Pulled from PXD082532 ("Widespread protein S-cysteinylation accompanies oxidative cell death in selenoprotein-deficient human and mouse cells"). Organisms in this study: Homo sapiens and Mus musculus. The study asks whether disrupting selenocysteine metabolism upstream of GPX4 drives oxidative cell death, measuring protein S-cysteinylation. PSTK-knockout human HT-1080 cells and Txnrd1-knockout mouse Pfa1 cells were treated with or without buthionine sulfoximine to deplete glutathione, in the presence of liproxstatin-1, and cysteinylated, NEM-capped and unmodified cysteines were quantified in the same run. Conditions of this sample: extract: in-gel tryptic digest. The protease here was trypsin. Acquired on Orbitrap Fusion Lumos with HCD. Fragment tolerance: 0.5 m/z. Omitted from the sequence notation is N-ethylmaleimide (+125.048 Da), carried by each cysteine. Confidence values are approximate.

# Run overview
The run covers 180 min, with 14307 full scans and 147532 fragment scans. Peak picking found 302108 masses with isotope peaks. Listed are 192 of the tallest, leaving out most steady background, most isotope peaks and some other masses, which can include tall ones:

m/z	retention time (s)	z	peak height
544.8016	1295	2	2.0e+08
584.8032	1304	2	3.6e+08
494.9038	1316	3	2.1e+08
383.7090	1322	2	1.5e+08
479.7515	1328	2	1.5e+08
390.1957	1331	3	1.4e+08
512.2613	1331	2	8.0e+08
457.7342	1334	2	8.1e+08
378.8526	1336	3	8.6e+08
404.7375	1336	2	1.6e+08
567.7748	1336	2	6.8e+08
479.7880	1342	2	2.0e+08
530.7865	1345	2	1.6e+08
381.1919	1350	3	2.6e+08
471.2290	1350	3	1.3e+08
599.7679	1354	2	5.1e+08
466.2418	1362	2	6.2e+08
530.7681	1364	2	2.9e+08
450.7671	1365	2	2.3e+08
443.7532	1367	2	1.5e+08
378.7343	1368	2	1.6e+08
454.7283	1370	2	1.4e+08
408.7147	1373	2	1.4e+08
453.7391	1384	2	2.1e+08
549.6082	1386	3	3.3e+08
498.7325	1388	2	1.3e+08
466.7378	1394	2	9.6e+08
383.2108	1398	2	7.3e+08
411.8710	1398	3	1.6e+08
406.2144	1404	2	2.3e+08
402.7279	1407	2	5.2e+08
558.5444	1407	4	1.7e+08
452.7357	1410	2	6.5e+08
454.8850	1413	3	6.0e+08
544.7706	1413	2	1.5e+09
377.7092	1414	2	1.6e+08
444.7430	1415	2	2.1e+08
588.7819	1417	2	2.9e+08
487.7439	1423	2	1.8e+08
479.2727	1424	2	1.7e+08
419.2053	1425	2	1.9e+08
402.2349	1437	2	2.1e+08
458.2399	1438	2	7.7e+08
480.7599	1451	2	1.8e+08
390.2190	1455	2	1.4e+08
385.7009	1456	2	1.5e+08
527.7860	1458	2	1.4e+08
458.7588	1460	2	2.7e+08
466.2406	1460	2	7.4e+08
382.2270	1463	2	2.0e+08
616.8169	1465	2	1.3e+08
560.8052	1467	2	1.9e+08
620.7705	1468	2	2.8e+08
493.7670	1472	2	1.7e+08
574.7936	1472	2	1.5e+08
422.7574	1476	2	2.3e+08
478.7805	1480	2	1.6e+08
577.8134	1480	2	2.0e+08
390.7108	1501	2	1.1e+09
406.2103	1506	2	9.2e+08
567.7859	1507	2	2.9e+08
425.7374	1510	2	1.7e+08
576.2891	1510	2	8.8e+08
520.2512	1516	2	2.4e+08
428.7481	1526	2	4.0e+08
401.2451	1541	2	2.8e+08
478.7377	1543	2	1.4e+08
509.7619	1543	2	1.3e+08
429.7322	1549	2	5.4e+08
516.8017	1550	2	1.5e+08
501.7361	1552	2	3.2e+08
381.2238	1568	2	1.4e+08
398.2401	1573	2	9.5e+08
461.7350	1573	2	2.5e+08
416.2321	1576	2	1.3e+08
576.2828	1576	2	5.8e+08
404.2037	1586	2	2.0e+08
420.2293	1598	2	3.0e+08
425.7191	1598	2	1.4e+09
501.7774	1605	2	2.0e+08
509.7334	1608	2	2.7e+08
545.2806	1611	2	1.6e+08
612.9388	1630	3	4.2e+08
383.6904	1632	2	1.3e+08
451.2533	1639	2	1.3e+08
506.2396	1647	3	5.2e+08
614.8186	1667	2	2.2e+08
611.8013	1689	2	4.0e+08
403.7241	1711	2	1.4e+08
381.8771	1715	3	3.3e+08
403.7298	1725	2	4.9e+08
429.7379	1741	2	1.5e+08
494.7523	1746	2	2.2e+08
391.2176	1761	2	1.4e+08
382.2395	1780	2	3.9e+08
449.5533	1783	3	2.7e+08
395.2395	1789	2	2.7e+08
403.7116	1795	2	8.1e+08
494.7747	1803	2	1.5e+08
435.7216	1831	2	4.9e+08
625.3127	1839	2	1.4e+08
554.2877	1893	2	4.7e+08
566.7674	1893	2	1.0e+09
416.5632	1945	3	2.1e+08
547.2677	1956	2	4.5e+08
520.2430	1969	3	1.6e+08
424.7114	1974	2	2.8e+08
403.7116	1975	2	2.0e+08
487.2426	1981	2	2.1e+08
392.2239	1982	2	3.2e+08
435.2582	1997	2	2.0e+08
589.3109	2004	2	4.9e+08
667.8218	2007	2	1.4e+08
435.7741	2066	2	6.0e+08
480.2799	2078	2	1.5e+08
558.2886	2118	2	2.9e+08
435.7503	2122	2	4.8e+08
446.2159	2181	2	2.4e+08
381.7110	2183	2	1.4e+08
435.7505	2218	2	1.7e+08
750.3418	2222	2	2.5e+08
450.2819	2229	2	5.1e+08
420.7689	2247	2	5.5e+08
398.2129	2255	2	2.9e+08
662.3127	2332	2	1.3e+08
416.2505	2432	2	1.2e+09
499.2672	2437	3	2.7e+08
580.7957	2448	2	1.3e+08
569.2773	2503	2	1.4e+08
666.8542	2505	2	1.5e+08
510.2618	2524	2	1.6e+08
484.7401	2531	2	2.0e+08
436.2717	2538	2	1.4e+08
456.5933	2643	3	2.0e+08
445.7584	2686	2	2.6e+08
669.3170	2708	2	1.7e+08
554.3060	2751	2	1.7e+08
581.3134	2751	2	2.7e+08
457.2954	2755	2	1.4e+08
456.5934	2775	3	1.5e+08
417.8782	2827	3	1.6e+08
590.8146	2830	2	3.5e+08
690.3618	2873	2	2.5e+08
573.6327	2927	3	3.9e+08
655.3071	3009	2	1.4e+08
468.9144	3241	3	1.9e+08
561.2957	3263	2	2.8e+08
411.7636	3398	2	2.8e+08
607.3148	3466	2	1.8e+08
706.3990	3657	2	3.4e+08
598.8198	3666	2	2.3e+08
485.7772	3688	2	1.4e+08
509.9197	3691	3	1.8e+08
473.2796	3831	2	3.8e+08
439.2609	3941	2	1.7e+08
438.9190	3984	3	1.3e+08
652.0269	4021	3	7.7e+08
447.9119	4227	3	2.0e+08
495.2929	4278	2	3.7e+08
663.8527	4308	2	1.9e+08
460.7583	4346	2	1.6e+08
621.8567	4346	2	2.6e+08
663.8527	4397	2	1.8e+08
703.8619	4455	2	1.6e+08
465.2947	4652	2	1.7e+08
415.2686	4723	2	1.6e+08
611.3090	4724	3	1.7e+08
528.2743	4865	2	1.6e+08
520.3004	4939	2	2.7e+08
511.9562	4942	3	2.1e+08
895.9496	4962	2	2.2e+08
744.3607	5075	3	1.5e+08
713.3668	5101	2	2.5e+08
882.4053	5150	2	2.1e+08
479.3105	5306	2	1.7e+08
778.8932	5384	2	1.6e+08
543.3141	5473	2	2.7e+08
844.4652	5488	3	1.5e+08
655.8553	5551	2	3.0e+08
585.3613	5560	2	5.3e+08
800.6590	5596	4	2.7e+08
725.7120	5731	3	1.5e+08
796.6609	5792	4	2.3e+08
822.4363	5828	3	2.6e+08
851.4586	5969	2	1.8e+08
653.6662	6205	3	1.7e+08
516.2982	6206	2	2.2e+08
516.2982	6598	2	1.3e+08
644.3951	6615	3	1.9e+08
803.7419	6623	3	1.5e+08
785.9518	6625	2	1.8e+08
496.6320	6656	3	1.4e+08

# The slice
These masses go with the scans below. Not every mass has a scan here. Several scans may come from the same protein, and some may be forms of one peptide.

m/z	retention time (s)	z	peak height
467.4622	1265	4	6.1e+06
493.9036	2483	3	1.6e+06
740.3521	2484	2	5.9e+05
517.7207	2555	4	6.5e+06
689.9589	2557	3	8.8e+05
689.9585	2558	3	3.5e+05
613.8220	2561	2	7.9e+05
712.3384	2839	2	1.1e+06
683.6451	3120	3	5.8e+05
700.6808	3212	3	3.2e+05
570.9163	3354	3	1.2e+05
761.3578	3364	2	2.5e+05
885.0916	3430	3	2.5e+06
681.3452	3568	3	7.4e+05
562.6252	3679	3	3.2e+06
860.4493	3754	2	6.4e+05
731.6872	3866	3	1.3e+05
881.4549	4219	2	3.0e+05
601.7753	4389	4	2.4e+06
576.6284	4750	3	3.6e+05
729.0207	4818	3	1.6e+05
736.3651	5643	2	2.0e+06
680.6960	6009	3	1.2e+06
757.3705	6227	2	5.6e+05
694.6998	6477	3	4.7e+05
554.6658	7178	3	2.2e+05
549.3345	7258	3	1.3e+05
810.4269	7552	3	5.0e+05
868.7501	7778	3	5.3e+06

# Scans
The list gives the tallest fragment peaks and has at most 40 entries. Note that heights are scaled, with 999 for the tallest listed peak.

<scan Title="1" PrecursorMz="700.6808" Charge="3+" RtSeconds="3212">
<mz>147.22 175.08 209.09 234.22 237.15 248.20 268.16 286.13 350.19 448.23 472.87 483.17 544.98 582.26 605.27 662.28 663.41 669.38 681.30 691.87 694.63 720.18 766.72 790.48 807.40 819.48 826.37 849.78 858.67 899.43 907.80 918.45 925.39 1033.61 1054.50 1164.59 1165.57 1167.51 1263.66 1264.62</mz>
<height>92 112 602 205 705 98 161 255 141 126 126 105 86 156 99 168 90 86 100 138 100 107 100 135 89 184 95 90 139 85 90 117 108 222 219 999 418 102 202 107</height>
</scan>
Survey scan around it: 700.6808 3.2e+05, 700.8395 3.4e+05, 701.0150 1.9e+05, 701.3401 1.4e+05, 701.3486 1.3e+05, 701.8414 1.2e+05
Proposed sequence: [+42.0106]-DQVAIHEAM[+15.9949]EQQTISITK, probable, 85%
From: DNA replication licensing factor MCM6 (MCM6, Q14566, Homo sapiens)
Interpreted peaks: 147.22 y1; 248.20 y2; 268.16 b2-H2O; 286.13 b2; 448.23 y4; 662.28 y6; 663.41 y6 13C; 694.63 prec-H2O 3+; 720.18 b12 2+; 766.72 y13 2+; 790.48 y7; 807.40 a7; 858.67 y15 2+; 907.80 y16 2+; 918.45 y8; 1164.59 b10-H2O; 1165.57 b10-H2O 13C

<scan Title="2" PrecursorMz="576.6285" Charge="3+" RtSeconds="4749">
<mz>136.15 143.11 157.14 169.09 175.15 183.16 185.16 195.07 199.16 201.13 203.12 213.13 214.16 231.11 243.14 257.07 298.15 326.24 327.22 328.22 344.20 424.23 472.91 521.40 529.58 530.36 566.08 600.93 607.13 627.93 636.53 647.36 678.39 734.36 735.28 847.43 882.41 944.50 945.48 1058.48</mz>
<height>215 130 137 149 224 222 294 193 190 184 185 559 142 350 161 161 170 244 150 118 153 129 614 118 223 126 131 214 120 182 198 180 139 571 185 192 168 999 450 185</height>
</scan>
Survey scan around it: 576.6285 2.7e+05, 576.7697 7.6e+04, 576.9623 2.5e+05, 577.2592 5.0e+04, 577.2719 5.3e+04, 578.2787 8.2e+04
Proposed sequence: [+42.0106]-TSILAAANPISGHYDR, probable, 85%
From: DNA replication licensing factor MCM6 (MCM6, Q14566, Homo sapiens)
Interpreted peaks: 136.15 imm Y; 157.14 y1-H2O; 175.15 y1; 203.12 a2; 213.13 b2-H2O; 231.11 b2; 326.24 b3-H2O; 344.20 b3; 424.23 y7 2+; 472.91 y8 2+; 600.93 y11 2+; 636.53 y12 2+; 647.36 y5; 734.36 y6; 735.28 y6 13C; 847.43 y7; 944.50 y8; 945.48 y8 13C; 1058.48 y9

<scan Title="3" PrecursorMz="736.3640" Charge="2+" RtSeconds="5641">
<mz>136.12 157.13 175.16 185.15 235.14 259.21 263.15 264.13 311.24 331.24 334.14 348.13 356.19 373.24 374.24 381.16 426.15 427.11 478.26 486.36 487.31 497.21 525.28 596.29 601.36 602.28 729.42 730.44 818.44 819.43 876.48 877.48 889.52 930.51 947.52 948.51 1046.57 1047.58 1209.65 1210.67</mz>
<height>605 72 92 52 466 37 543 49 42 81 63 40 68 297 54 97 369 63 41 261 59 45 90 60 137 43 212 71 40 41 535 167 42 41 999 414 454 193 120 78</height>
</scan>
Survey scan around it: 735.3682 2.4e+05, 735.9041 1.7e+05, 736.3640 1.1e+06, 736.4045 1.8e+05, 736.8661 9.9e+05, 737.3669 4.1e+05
Proposed sequence: DFYVAFQDLPTR, secure, 99%
From: DNA replication licensing factor MCM6 (MCM6, Q14566, Homo sapiens)
Interpreted peaks: 136.12 imm Y; 157.13 y1-H2O; 175.16 y1; 235.14 a2; 259.21 y2-NH3; 263.15 b2; 373.24 y3; 374.24 y3 13C; 426.15 b3; 427.11 b3 13C; 486.36 y4; 487.31 y4 13C; 497.21 a4; 525.28 b4; 596.29 b5; 601.36 y5; 602.28 y5 13C; 729.42 y6; 730.44 y6 13C; 876.48 y7; 877.48 y7 13C; 930.51 y8-NH3; 947.52 y8; 948.51 y8 13C; 1046.57 y9; 1047.58 y9 13C; 1209.65 y10; 1210.67 y10 13C

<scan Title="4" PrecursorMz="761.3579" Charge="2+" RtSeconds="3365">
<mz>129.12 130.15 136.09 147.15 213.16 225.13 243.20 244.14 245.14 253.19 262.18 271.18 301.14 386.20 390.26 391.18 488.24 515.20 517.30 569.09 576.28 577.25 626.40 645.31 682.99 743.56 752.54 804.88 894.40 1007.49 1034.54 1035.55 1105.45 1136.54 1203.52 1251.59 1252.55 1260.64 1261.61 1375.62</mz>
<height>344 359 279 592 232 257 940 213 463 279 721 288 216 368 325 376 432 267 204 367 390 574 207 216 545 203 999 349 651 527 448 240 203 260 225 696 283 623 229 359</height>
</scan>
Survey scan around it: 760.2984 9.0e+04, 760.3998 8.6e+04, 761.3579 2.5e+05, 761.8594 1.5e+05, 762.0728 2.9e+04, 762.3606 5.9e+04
Proposed sequence: [+42.0106]-DLDELSRYPEDK, favoured, 80%
From: Matrin-3 (MATR3, P43243, Homo sapiens), if the peptide is right
Interpreted peaks: 129.12 y1-H2O; 130.15 a1; 136.09 imm Y; 147.15 y1; 243.20 a2; 245.14 y2-NH3; 253.19 b2-H2O; 262.18 y2; 271.18 b2; 386.20 b3; 391.18 y3; 488.24 y4; 515.20 b4; 569.09 y9 2+; 626.40 y10 2+; 682.99 y11 2+; 752.54 prec-H2O 2+; 894.40 y7; 1007.49 y8; 1034.54 b8; 1035.55 b8 13C; 1136.54 y9; 1251.59 y10; 1252.55 y10 13C; 1260.64 b10; 1261.61 b10 13C; 1375.62 b11

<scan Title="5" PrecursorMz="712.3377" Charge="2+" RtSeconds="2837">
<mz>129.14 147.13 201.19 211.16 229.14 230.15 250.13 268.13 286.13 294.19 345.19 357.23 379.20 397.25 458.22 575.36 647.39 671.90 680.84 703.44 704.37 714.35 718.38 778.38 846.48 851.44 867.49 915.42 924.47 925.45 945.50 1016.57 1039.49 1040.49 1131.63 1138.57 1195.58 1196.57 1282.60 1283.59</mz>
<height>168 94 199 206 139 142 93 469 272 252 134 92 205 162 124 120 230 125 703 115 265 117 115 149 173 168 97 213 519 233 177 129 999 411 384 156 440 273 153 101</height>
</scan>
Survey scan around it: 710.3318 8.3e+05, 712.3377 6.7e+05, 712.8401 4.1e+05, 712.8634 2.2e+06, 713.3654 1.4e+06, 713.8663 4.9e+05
Proposed sequence: [+42.0106]-VSGVDGYETEGIR, favoured, 70%
From: DNA replication licensing factor MCM6 (MCM6, Q14566, Homo sapiens), if the peptide is right
Interpreted peaks: 201.19 a2; 211.16 b2-H2O; 229.14 b2; 268.13 b3-H2O; 286.13 b3; 345.19 y3; 357.23 a4; 575.36 y5; 703.44 prec-H2O 2+; 704.37 y6; 867.49 y7; 924.47 y8; 925.45 y8 13C; 1039.49 y9; 1040.49 y9 13C; 1138.57 y10; 1195.58 y11; 1196.57 y11 13C; 1282.60 y12; 1283.59 y12 13C

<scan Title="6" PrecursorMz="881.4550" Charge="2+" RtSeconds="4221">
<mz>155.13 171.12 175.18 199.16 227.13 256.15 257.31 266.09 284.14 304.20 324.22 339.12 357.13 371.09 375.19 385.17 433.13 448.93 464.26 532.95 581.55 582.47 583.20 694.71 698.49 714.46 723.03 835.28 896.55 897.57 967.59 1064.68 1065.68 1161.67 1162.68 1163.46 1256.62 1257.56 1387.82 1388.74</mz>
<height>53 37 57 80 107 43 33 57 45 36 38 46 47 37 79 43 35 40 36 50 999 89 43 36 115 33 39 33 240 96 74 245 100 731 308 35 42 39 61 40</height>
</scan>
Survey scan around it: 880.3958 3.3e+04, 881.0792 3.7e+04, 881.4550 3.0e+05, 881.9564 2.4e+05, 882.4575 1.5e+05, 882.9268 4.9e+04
Proposed sequence: [+42.0106]-SSTGPEPPAPTPLLAER, probable, 85%
From: Serine/arginine repetitive matrix protein 2 (SRRM2, Q9UQ35, Homo sapiens)
Interpreted peaks: 175.18 y1; 199.16 b2-H2O; 304.20 y2; 357.13 b4-H2O; 448.93 y8 2+; 532.95 y10 2+; 581.55 y11 2+; 583.20 b6-H2O; 698.49 y6; 723.03 y14 2+; 896.55 y8; 897.57 y8 13C; 967.59 y9; 1064.68 y10; 1065.68 y10 13C; 1161.67 y11; 1162.68 y11 13C; 1256.62 b13-H2O; 1257.56 b13-H2O 13C

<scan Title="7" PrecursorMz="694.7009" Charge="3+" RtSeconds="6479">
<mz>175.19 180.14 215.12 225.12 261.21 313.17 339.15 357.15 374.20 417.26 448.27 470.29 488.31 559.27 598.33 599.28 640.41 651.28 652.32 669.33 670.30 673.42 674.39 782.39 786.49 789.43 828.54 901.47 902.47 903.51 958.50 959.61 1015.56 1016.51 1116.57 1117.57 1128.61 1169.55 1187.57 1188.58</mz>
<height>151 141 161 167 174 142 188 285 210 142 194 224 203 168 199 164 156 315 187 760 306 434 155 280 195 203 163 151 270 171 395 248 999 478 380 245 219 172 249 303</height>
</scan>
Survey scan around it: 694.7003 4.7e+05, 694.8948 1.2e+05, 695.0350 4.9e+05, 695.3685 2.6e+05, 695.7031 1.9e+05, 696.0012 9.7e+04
Proposed sequence: [+42.0106]-EANLQALIATGGDINAAIER, uncertain, 60%
From: Ubiquilin-1 (UBQLN1, Q9UMX0, Homo sapiens) (or a close relative), if the peptide is right
Interpreted peaks: 175.19 y1; 215.12 a2; 225.12 b2-H2O; 339.15 b3-H2O; 357.15 b3; 417.26 y3; 448.27 b8 2+; 470.29 b4; 488.31 y4; 559.27 y5 or y11 2+; 598.33 b5; 651.28 y13 2+ or b6-H2O; 669.33 b6; 670.30 b6 13C; 673.42 y6; 674.39 y6 13C; 782.39 b7; 786.49 y7; 901.47 y8; 958.50 y9; 959.61 y9 13C; 1015.56 y10; 1016.51 y10 13C; 1116.57 y11; 1117.57 y11 13C; 1187.57 y12

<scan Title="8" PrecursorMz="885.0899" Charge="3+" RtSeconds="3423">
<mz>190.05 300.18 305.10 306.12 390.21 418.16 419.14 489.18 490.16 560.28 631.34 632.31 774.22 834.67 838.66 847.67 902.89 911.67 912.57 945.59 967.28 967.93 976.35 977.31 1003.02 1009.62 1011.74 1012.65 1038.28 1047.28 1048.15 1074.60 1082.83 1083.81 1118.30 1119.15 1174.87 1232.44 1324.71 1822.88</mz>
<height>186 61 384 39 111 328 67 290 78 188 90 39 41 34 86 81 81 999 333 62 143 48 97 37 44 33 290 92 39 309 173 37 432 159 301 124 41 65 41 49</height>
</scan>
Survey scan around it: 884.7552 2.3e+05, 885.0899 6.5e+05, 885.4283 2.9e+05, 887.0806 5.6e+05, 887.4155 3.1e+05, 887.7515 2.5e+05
Proposed sequence: [+43.0058]-M[+15.9949]DLAAAAEPGAGSQHLEVRDEVAEK, favoured, 80%
From: DNA replication licensing factor MCM6 (MCM6, Q14566, Homo sapiens), if the peptide is right
Interpreted peaks: 834.67 y15 2+; 902.89 y17-H2O 2+ or y17-NH3 2+; 911.67 y17 2+; 945.59 y8; 967.28 y18-H2O 2+ or y18-NH3 2+; 976.35 y18 2+; 1011.74 y19 2+; 1038.28 y20-H2O 2+; 1047.28 y20 2+; 1074.60 y9; 1082.83 y21 2+; 1118.30 y22 2+; 1174.87 y23 2+; 1232.44 y24 2+; 1324.71 y11

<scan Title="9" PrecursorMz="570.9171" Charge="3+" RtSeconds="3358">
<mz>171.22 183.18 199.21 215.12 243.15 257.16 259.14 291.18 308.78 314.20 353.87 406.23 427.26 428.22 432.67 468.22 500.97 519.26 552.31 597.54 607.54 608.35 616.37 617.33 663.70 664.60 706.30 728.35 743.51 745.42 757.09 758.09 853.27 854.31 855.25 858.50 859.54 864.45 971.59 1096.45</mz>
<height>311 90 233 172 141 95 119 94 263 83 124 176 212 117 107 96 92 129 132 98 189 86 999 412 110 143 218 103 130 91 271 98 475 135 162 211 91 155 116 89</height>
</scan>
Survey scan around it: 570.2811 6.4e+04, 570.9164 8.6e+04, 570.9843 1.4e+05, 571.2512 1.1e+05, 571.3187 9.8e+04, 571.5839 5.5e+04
Proposed sequence: CRS[+79.9663]PGM[+15.9949]LEPLGSSR, probable, 95%
From: Serine/arginine repetitive matrix protein 2 (SRRM2, Q9UQ35, Homo sapiens)
Interpreted peaks: 308.78 y6 2+; 353.87 b5 2+; 406.23 y4; 427.26 b6 2+; 519.26 y5; 552.31 b3; 616.37 y6; 617.33 y6 13C; 663.70 y12 2+; 706.30 b5; 728.35 y7-NH3; 745.42 y7; 853.27 b6; 854.31 b6 13C; 858.50 y8; 859.54 y8 13C

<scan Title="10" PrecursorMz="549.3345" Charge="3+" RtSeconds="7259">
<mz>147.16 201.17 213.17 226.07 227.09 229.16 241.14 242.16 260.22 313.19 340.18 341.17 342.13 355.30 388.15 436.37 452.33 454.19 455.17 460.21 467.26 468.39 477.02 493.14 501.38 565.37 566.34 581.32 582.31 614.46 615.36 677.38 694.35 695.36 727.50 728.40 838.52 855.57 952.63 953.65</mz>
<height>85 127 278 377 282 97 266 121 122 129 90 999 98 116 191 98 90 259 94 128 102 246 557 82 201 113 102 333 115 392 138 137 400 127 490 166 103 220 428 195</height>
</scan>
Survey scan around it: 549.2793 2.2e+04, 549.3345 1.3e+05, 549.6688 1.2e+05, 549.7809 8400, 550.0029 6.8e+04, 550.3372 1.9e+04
Proposed sequence: [+26.0157]-ITPENLPQILLQLK, probable, 85%
From: Matrin-3 (MATR3, P43243, Homo sapiens)
Interpreted peaks: 147.16 y1; 213.17 a2; 241.14 b2; 260.22 y2; 388.15 y3; 460.21 b8 2+; 467.26 b4; 477.02 y8 2+; 501.38 y4; 581.32 b5; 582.31 b5 13C; 614.46 y5; 615.36 y5 13C; 677.38 b6-NH3; 694.35 b6; 695.36 b6 13C; 727.50 y6; 728.40 y6 13C; 838.52 y7-NH3; 855.57 y7; 952.63 y8; 953.65 y8 13C

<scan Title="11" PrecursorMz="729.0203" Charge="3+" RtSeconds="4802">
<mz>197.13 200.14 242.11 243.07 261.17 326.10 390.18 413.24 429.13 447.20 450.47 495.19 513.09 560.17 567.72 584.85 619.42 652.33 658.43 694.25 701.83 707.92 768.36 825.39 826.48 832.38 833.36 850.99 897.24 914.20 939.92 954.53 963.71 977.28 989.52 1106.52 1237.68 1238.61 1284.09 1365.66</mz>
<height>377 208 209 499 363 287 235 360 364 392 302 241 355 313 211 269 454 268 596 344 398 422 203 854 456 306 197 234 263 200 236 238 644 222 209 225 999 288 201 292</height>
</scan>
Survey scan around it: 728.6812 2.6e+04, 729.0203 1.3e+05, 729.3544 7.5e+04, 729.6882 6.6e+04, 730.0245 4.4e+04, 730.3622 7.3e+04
Proposed sequence: [+42.0106]-AM[+15.9949]EGIFIKPSVEPSAGHDEL, uncertain, 40%
From: Stromal cell-derived factor 2-like protein 1 (SDF2L1, Q9HCN8, Homo sapiens), if the peptide is right
Interpreted peaks: 243.07 b2-H2O; 261.17 y2; 390.18 b3; 413.24 y8 2+; 429.13 b4-H2O; 447.20 b4; 495.19 y4-H2O; 513.09 y4; 560.17 b5; 619.42 y12 2+; 825.39 y8; 826.48 y8 13C; 1237.68 y12; 1238.61 y12 13C; 1365.66 y13

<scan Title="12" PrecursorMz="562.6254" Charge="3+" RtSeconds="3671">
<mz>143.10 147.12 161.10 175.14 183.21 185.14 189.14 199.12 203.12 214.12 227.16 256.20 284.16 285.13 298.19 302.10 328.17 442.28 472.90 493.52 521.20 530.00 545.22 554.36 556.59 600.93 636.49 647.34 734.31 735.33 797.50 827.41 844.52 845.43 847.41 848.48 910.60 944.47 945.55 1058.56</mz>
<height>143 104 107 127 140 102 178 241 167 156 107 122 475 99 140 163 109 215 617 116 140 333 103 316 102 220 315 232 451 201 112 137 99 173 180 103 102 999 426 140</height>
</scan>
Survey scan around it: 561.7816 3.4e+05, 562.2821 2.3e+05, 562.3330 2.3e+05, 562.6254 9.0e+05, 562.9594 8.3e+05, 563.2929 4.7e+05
Against scan 2, the neutral mass is about 42.01 Da lighter. Shared peaks include that scan's y5, y6, y7, y8, y8 2+, y9, y11 2+ and y12 2+. Shifted by that mass: that scan's b2 to 189.14, b3 to 302.10.
Proposed sequence: TSILAAANPISGHYDR, secure, 99%
From: DNA replication licensing factor MCM6 (MCM6, Q14566, Homo sapiens)
Interpreted peaks: 161.10 a2; 175.14 y1; 189.14 b2; 227.16 y3 2+; 284.16 b3-H2O; 302.10 b3; 472.90 y8 2+; 530.00 y9 2+; 600.93 y11 2+; 636.49 y12 2+; 647.34 y5; 734.31 y6; 735.33 y6 13C; 847.41 y7; 848.48 y7 13C; 944.47 y8; 945.55 y8 13C; 1058.56 y9

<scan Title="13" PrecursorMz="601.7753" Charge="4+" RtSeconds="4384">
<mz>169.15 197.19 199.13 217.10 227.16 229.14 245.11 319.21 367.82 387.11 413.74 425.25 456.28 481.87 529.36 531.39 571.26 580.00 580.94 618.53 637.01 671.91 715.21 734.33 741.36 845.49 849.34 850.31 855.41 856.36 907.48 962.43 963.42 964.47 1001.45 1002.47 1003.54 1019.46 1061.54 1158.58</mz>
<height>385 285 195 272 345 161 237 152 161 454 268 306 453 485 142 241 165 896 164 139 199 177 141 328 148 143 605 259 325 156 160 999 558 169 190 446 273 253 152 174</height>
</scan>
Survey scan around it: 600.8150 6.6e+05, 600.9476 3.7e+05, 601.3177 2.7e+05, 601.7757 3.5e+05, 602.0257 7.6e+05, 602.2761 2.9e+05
Proposed sequence: [+42.0106]-DSFDDRGPSLNPVLDYDHGSR, favoured, 75%
From: Matrin-3 (MATR3, P43243, Homo sapiens), if the peptide is right
Interpreted peaks: 217.10 a2; 227.16 b2-H2O; 245.11 b2; 319.21 y3; 367.82 y6 2+; 387.11 y10 3+; 425.25 y7 2+ or y11 3+; 456.28 y4; 481.87 y8 2+; 531.39 y9 2+; 571.26 y5; 580.00 y10 2+; 637.01 y11 2+; 671.91 y18 3+; 734.33 y6; 849.34 y7; 850.31 y7 13C; 962.43 y8; 963.42 y8 13C; 1001.45 b9-H2O; 1019.46 b9; 1061.54 y9; 1158.58 y10

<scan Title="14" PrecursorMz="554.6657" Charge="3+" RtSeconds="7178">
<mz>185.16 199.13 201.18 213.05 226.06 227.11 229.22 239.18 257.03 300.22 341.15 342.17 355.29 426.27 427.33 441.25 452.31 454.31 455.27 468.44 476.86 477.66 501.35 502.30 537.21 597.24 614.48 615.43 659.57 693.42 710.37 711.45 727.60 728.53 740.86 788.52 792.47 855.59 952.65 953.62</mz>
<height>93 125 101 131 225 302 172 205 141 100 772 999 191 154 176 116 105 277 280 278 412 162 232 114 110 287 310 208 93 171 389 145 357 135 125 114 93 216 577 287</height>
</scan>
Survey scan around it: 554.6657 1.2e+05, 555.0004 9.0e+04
Against scan 10, the neutral mass is about 15.99 Da heavier. The peaks in common include that scan's y4, y5, y6, y7, y8 and y8 2+. Shifted by that mass, divided by the ion's charge: scan 10's b2 to 257.03, b5 to 597.24, b6 to 710.37, b8 2+ to 468.44.
Proposed sequence: [+42.0106]-ITPENLPQILLQLK, favoured, 70%
From: Matrin-3 (MATR3, P43243, Homo sapiens), if the peptide is right
Interpreted peaks: 229.22 a2; 239.18 b2-H2O; 257.03 b2; 455.27 a4; 468.44 b8 2+; 476.86 y8 2+; 501.35 y4; 597.24 b5; 614.48 y5; 710.37 b6; 711.45 b6 13C; 727.60 y6; 728.53 y6 13C; 855.59 y7; 952.65 y8; 953.62 y8 13C

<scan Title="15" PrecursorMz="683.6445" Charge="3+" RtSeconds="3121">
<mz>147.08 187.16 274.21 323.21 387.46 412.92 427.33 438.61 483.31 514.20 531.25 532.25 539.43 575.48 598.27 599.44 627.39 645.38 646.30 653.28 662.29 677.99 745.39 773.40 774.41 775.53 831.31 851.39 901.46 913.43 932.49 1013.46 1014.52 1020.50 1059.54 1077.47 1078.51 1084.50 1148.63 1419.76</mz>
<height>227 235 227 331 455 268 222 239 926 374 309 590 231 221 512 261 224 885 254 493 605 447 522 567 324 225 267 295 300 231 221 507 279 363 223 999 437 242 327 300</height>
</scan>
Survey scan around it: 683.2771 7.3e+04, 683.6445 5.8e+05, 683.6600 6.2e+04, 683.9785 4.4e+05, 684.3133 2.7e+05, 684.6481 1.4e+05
Proposed sequence: TPM[+15.9949]SVLQQAGGSMM[+15.9949]DGPGPR, probable, 95%
From: Serine/arginine repetitive matrix protein 2 (SRRM2, Q9UQ35, Homo sapiens)
Interpreted peaks: 323.21 b6 2+; 438.61 y8 2+; 483.31 y5; 532.25 b5; 539.43 y11 2+; 598.27 y6; 599.44 y6 13C; 627.39 b6-H2O; 645.38 b6; 646.30 b6 13C; 653.28 b13 2+; 677.99 prec-H2O 3+; 745.39 y7; 773.40 b7; 774.41 b7 13C; 901.46 b8; 1020.50 y10; 1059.54 y11-H2O; 1077.47 y11; 1078.51 y11 13C; 1148.63 y12

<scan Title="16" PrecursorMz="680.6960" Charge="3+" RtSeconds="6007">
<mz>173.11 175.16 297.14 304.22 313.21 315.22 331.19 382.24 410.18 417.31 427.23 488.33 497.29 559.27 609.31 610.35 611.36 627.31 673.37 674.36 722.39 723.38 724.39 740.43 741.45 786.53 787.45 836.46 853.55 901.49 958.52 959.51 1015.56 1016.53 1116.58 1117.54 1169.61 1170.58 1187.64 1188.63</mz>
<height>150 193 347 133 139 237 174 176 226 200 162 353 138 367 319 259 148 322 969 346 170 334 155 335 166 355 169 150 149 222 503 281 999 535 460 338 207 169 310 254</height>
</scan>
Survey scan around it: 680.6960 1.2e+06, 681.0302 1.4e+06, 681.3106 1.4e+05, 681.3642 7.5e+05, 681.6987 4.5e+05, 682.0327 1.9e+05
Proposed sequence: EANLQALIATGGDINAAIER, secure, 99%
From: Ubiquilin-1 (UBQLN1, Q9UMX0, Homo sapiens) (or a close relative)
Interpreted peaks: 173.11 a2; 175.16 y1; 297.14 b3-H2O; 304.22 y2; 315.22 b3; 410.18 b4-H2O; 417.31 y3; 427.23 b8 2+; 488.33 y4; 559.27 y5; 609.31 b6-H2O; 627.31 b6; 673.37 y6; 674.36 y6 13C; 722.39 b7-H2O; 723.38 b7-NH3; 724.39 b7-NH3 13C; 740.43 b7; 786.53 y7; 787.45 y7 13C; 836.46 b8-NH3; 853.55 b8; 901.49 y8; 958.52 y9; 959.51 y9 13C; 1015.56 y10; 1016.53 y10 13C; 1116.58 y11; 1117.54 y11 13C; 1169.61 y12-H2O; 1170.58 y12-H2O 13C; 1187.64 y12; 1188.63 y12 13C

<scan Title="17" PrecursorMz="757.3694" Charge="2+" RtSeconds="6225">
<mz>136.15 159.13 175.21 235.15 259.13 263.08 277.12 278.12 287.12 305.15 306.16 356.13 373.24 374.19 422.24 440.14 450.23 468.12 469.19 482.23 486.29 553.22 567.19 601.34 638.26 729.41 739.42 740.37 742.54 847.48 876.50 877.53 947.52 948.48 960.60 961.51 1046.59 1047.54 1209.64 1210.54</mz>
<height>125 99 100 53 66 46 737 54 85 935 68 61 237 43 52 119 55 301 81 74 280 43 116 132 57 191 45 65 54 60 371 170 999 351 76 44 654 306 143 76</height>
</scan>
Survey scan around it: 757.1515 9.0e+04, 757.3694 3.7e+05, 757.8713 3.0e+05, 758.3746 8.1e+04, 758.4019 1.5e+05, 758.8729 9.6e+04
Compared with scan 3, the neutral mass is about 42.01 Da heavier. Recurring here: scan 3's y3, y4, y5, y6, y7, y8, y9 and y10. Moved by the same mass: that scan's b2 to 305.15, b3 to 468.12, b4 to 567.19, b5 to 638.26.
Proposed sequence: [+42.0106]-DFYVAFQDLPTR, favoured, 65%
From: DNA replication licensing factor MCM6 (MCM6, Q14566, Homo sapiens), if the peptide is right
Interpreted peaks: 136.15 imm Y; 175.21 y1; 259.13 y2-NH3; 277.12 a2; 287.12 b2-H2O; 305.15 b2; 373.24 y3; 374.19 y3 13C; 440.14 a3; 450.23 b3-H2O; 468.12 b3; 469.19 b3 13C; 486.29 y4; 567.19 b4; 601.34 y5; 638.26 b5; 729.41 y6; 876.50 y7; 877.53 y7 13C; 947.52 y8; 948.48 y8 13C; 1046.59 y9; 1047.54 y9 13C; 1209.64 y10; 1210.54 y10 13C

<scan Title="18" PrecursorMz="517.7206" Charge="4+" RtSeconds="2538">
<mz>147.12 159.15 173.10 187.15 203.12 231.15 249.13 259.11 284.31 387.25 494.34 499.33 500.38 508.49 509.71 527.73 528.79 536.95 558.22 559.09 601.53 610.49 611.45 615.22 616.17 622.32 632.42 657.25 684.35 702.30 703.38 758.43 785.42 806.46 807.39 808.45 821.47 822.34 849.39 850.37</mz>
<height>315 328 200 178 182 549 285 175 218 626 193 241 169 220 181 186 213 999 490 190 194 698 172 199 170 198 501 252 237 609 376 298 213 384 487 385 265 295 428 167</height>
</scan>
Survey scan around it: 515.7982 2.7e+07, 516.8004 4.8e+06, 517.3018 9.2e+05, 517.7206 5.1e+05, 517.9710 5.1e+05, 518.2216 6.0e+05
Proposed sequence: CRDDSFFGETSHNYHK, secure, 99%
From: Matrin-3 (MATR3, P43243, Homo sapiens)
Interpreted peaks: 147.12 y1; 284.31 y2; 508.49 y8 2+; 536.95 y9 2+; 601.53 y10-H2O 2+; 610.49 y10 2+; 615.22 b4; 702.30 b5; 785.42 y6; 849.39 b6; 850.37 b6 13C

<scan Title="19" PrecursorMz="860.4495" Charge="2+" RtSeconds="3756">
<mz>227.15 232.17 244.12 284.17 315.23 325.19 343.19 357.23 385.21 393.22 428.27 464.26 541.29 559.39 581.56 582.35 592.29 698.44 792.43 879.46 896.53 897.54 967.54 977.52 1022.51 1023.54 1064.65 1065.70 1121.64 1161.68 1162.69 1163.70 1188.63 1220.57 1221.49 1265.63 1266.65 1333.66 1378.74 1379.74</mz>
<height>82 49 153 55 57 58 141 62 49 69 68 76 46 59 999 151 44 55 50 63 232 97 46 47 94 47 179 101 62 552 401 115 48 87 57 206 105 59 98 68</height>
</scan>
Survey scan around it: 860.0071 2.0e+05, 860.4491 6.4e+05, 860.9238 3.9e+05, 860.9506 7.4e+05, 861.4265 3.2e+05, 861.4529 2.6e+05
Relative to scan 6, this peptide measures about 42.01 Da lighter. Shared peaks include that scan's y6, y8, y9, y10, y11 and y11 2+.
Proposed sequence: SSTGPEPPAPTPLLAER, probable, 90%
From: Serine/arginine repetitive matrix protein 2 (SRRM2, Q9UQ35, Homo sapiens)
Interpreted peaks: 315.23 b4-H2O; 357.23 y3-H2O; 541.29 b6-H2O; 559.39 b6; 581.56 y11 2+; 698.44 y6; 879.46 y8-NH3; 896.53 y8; 897.54 y8 13C; 967.54 y9; 1022.51 b11; 1023.54 b11 13C; 1064.65 y10; 1065.70 y10 13C; 1161.68 y11; 1162.69 y11 13C

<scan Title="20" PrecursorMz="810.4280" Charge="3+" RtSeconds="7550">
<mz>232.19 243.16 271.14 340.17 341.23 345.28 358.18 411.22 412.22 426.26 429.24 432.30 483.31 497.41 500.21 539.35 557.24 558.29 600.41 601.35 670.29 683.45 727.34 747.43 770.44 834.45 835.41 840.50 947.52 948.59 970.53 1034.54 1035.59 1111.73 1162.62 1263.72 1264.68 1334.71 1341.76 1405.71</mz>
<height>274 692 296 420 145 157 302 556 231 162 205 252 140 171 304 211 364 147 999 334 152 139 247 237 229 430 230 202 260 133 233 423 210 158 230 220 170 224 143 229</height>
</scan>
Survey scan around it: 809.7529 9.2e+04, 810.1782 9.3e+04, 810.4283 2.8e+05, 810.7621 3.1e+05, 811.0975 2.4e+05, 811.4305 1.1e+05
Proposed sequence: [+42.0106]-DLSAAGIGLLAAATQSLSM[+15.9949]PASLGR, probable, 90%
From: Matrin-3 (MATR3, P43243, Homo sapiens)
Interpreted peaks: 232.19 y2; 243.16 a2; 271.14 b2; 340.17 b3-H2O; 345.28 y3; 358.18 b3; 411.22 b4-H2O; 429.24 b4; 432.30 y4; 500.21 b5; 539.35 b12-H2O 2+ or b6-H2O; 557.24 b6; 558.29 b6 13C; 600.41 y6; 601.35 y6 13C; 670.29 b7; 727.34 b8; 747.43 y7; 834.45 y8; 835.41 y8 13C; 840.50 b9; 947.52 y9; 948.59 y9 13C; 1034.54 y10; 1035.59 y10 13C; 1162.62 y11; 1263.72 y12; 1264.68 y12 13C; 1334.71 y13; 1405.71 y14

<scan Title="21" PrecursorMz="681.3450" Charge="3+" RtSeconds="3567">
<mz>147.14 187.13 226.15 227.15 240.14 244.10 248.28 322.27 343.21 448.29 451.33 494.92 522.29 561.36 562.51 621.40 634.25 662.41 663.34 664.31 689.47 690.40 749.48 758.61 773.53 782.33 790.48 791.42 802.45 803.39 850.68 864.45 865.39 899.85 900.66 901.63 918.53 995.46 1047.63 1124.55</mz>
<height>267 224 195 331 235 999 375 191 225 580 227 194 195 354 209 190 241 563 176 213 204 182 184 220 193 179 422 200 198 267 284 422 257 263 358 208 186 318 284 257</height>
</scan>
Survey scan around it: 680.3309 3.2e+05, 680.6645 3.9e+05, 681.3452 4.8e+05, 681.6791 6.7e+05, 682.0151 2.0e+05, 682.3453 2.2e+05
Relative to scan 1, this peptide measures about 58.01 Da lighter. Recurring here: scan 1's y1, y2, y4, y6, y7 and y8.
Proposed sequence: DQVAIHEAMEQQTISITK, secure, 99%
From: DNA replication licensing factor MCM6 (MCM6, Q14566, Homo sapiens)
Interpreted peaks: 147.14 y1; 226.15 b2-H2O; 227.15 b2-NH3; 244.10 b2; 248.28 y2; 343.21 b3; 448.29 y4; 561.36 y5; 662.41 y6; 663.34 y6 13C; 664.31 b6; 749.48 y13-H2O 2+; 758.61 y13 2+; 773.53 y7-NH3; 790.48 y7; 791.42 y7 13C; 850.68 y15 2+; 864.45 b8; 865.39 b8 13C; 899.85 y16 2+; 918.53 y8; 995.46 b9; 1047.63 y9; 1124.55 b10

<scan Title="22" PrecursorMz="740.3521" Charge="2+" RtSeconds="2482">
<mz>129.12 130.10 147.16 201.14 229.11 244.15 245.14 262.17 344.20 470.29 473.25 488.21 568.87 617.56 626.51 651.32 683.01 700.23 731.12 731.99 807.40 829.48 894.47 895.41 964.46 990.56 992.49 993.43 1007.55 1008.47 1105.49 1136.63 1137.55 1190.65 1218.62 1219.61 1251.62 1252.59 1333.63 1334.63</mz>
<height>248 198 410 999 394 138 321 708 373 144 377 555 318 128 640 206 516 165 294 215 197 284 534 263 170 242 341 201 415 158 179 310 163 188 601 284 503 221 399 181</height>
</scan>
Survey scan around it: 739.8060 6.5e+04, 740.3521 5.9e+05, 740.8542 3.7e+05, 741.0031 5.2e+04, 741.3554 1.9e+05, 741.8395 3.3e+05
Proposed sequence: DLDELSRYPEDK, secure, 99%
From: Matrin-3 (MATR3, P43243, Homo sapiens)
Interpreted peaks: 129.12 y1-H2O; 147.16 y1; 201.14 a2; 229.11 b2; 244.15 y2-H2O; 245.14 y2-NH3; 262.17 y2; 344.20 b3; 470.29 y4-H2O; 473.25 b4; 488.21 y4; 568.87 y9 2+; 617.56 y10-H2O 2+; 626.51 y10 2+; 651.32 y5; 683.01 y11 2+; 807.40 y6; 829.48 b7; 894.47 y7; 895.41 y7 13C; 964.46 a8; 990.56 y8-NH3; 992.49 b8; 993.43 b8 13C; 1007.55 y8; 1008.47 y8 13C; 1136.63 y9; 1137.55 y9 13C; 1190.65 a10; 1218.62 b10; 1219.61 b10 13C; 1251.62 y10; 1252.59 y10 13C; 1333.63 b11; 1334.63 b11 13C

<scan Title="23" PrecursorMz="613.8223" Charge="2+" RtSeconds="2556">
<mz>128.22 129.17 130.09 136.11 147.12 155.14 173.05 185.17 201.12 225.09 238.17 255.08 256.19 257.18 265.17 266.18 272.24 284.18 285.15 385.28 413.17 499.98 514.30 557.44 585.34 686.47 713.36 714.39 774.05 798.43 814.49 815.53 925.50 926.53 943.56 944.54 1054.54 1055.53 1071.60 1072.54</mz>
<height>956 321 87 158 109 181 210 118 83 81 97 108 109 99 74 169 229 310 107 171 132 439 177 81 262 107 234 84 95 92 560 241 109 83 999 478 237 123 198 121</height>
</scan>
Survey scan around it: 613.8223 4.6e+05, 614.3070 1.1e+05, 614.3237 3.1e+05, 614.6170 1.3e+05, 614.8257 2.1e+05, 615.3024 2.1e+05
Proposed sequence: [+42.0106]-IQETQAELPR, probable, 85%
From: DNA replication licensing factor MCM6 (MCM6, Q14566, Homo sapiens)
Interpreted peaks: 128.22 a1; 255.08 y2-NH3; 256.19 a2; 266.18 b2-H2O; 272.24 y2; 284.18 b2; 385.28 y3; 413.17 b3; 514.30 b4 or y4; 585.34 y5; 713.36 y6 or b6; 814.49 y7; 815.53 y7 13C; 925.50 y8-H2O; 943.56 y8; 944.54 y8 13C; 1054.54 y9-NH3; 1055.53 y9-NH3 13C; 1071.60 y9; 1072.54 y9 13C

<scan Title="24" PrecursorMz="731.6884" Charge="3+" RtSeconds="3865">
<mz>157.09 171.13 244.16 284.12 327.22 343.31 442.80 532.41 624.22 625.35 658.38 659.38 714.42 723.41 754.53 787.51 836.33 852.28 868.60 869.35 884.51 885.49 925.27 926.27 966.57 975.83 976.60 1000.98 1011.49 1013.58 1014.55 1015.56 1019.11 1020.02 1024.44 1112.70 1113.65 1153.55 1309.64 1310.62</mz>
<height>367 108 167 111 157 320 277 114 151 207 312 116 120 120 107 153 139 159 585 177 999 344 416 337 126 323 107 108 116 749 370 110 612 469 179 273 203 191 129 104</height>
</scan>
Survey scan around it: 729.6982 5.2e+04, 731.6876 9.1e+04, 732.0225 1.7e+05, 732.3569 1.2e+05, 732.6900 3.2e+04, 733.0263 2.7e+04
Proposed sequence: GVSTLCEEHVEPETTLPAR, secure, 99%
From: Lysine-rich nucleolar protein 1 (KNOP1, Q1ED39, Homo sapiens)
Interpreted peaks: 157.09 b2; 244.16 b3; 327.22 b4-H2O; 343.31 y3; 442.80 y8 2+; 532.41 b9-H2O 2+; 625.35 y11 2+; 658.38 y6; 659.38 y6 13C; 754.53 y13 2+; 787.51 y7; 868.60 y14 2+; 869.35 b15 2+; 884.51 y8; 885.49 y8 13C; 925.27 y15 2+; 966.57 y16-H2O 2+; 975.83 y16 2+; 1000.98 b18-H2O 2+; 1013.58 y9; 1014.55 y9 13C; 1019.11 y17 2+; 1112.70 y10; 1113.65 y10 13C; 1309.64 b11; 1310.62 b11 13C

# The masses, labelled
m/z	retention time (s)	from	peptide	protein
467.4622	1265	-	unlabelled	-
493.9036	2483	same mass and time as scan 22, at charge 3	DLDELSRYPEDK	MATR3
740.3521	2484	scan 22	DLDELSRYPEDK	MATR3
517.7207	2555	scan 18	CRDDSFFGETSHNYHK	MATR3
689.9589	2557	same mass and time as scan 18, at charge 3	CRDDSFFGETSHNYHK	MATR3
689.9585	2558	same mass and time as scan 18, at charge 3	CRDDSFFGETSHNYHK	MATR3
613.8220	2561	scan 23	[+42.0106]-IQETQAELPR	MCM6
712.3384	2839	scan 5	[+42.0106]-VSGVDGYETEGIR (uncertain)	MCM6, if the peptide is right
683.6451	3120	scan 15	TPM[+15.9949]SVLQQAGGSMM[+15.9949]DGPGPR	SRRM2
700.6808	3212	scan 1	[+42.0106]-DQVAIHEAM[+15.9949]EQQTISITK	MCM6
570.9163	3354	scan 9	CRS[+79.9663]PGM[+15.9949]LEPLGSSR	SRRM2
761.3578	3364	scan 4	[+42.0106]-DLDELSRYPEDK (uncertain)	MATR3, if the peptide is right
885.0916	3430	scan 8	[+43.0058]-M[+15.9949]DLAAAAEPGAGSQHLEVRDEVAEK (uncertain)	MCM6, if the peptide is right
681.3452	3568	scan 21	DQVAIHEAMEQQTISITK	MCM6
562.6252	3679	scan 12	TSILAAANPISGHYDR	MCM6
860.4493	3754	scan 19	SSTGPEPPAPTPLLAER	SRRM2
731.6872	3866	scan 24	GVSTLCEEHVEPETTLPAR	KNOP1
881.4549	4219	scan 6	[+42.0106]-SSTGPEPPAPTPLLAER	SRRM2
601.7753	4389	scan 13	[+42.0106]-DSFDDRGPSLNPVLDYDHGSR (uncertain)	MATR3, if the peptide is right
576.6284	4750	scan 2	[+42.0106]-TSILAAANPISGHYDR	MCM6
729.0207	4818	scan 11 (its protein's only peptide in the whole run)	[+42.0106]-AM[+15.9949]EGIFIKPSVEPSAGHDEL (only a guess)	SDF2L1, if the peptide is right (rests on one peptide)
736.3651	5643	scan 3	DFYVAFQDLPTR	MCM6
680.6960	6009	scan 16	EANLQALIATGGDINAAIER	UBQLN1 (or a close relative)
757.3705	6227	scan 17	[+42.0106]-DFYVAFQDLPTR (uncertain)	MCM6, if the peptide is right
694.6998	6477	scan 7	[+42.0106]-EANLQALIATGGDINAAIER (uncertain)	UBQLN1 (or a close relative), if the peptide is right
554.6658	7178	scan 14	[+42.0106]-ITPENLPQILLQLK (uncertain)	MATR3, if the peptide is right
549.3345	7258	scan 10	[+26.0157]-ITPENLPQILLQLK	MATR3
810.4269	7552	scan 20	[+42.0106]-DLSAAGIGLLAAATQSLSM[+15.9949]PASLGR	MATR3
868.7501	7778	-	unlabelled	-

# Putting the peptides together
- Scans 1, 2, 3, 12, 21 and 23: 4 peptides of DNA replication licensing factor MCM6 (MCM6, Q14566, Homo sapiens). These scans cover residues 109-120, 208-217, 469-486 and 497-512 of its 821 residues. Scans 5, 8 and 17 may belong here too.
- Scans 6, 9, 15 and 19: 3 peptides of Serine/arginine repetitive matrix protein 2 (SRRM2, Q9UQ35, Homo sapiens). These scans cover residues 357-373 and 2130-2163 of its 2752 residues.
- Scans 10, 18, 20 and 22: 4 peptides of Matrin-3 (MATR3, P43243, Homo sapiens). These scans cover residues 20-44, 121-146 and 230-245 of its 847 residues. Scans 4, 13 and 14 may belong here too.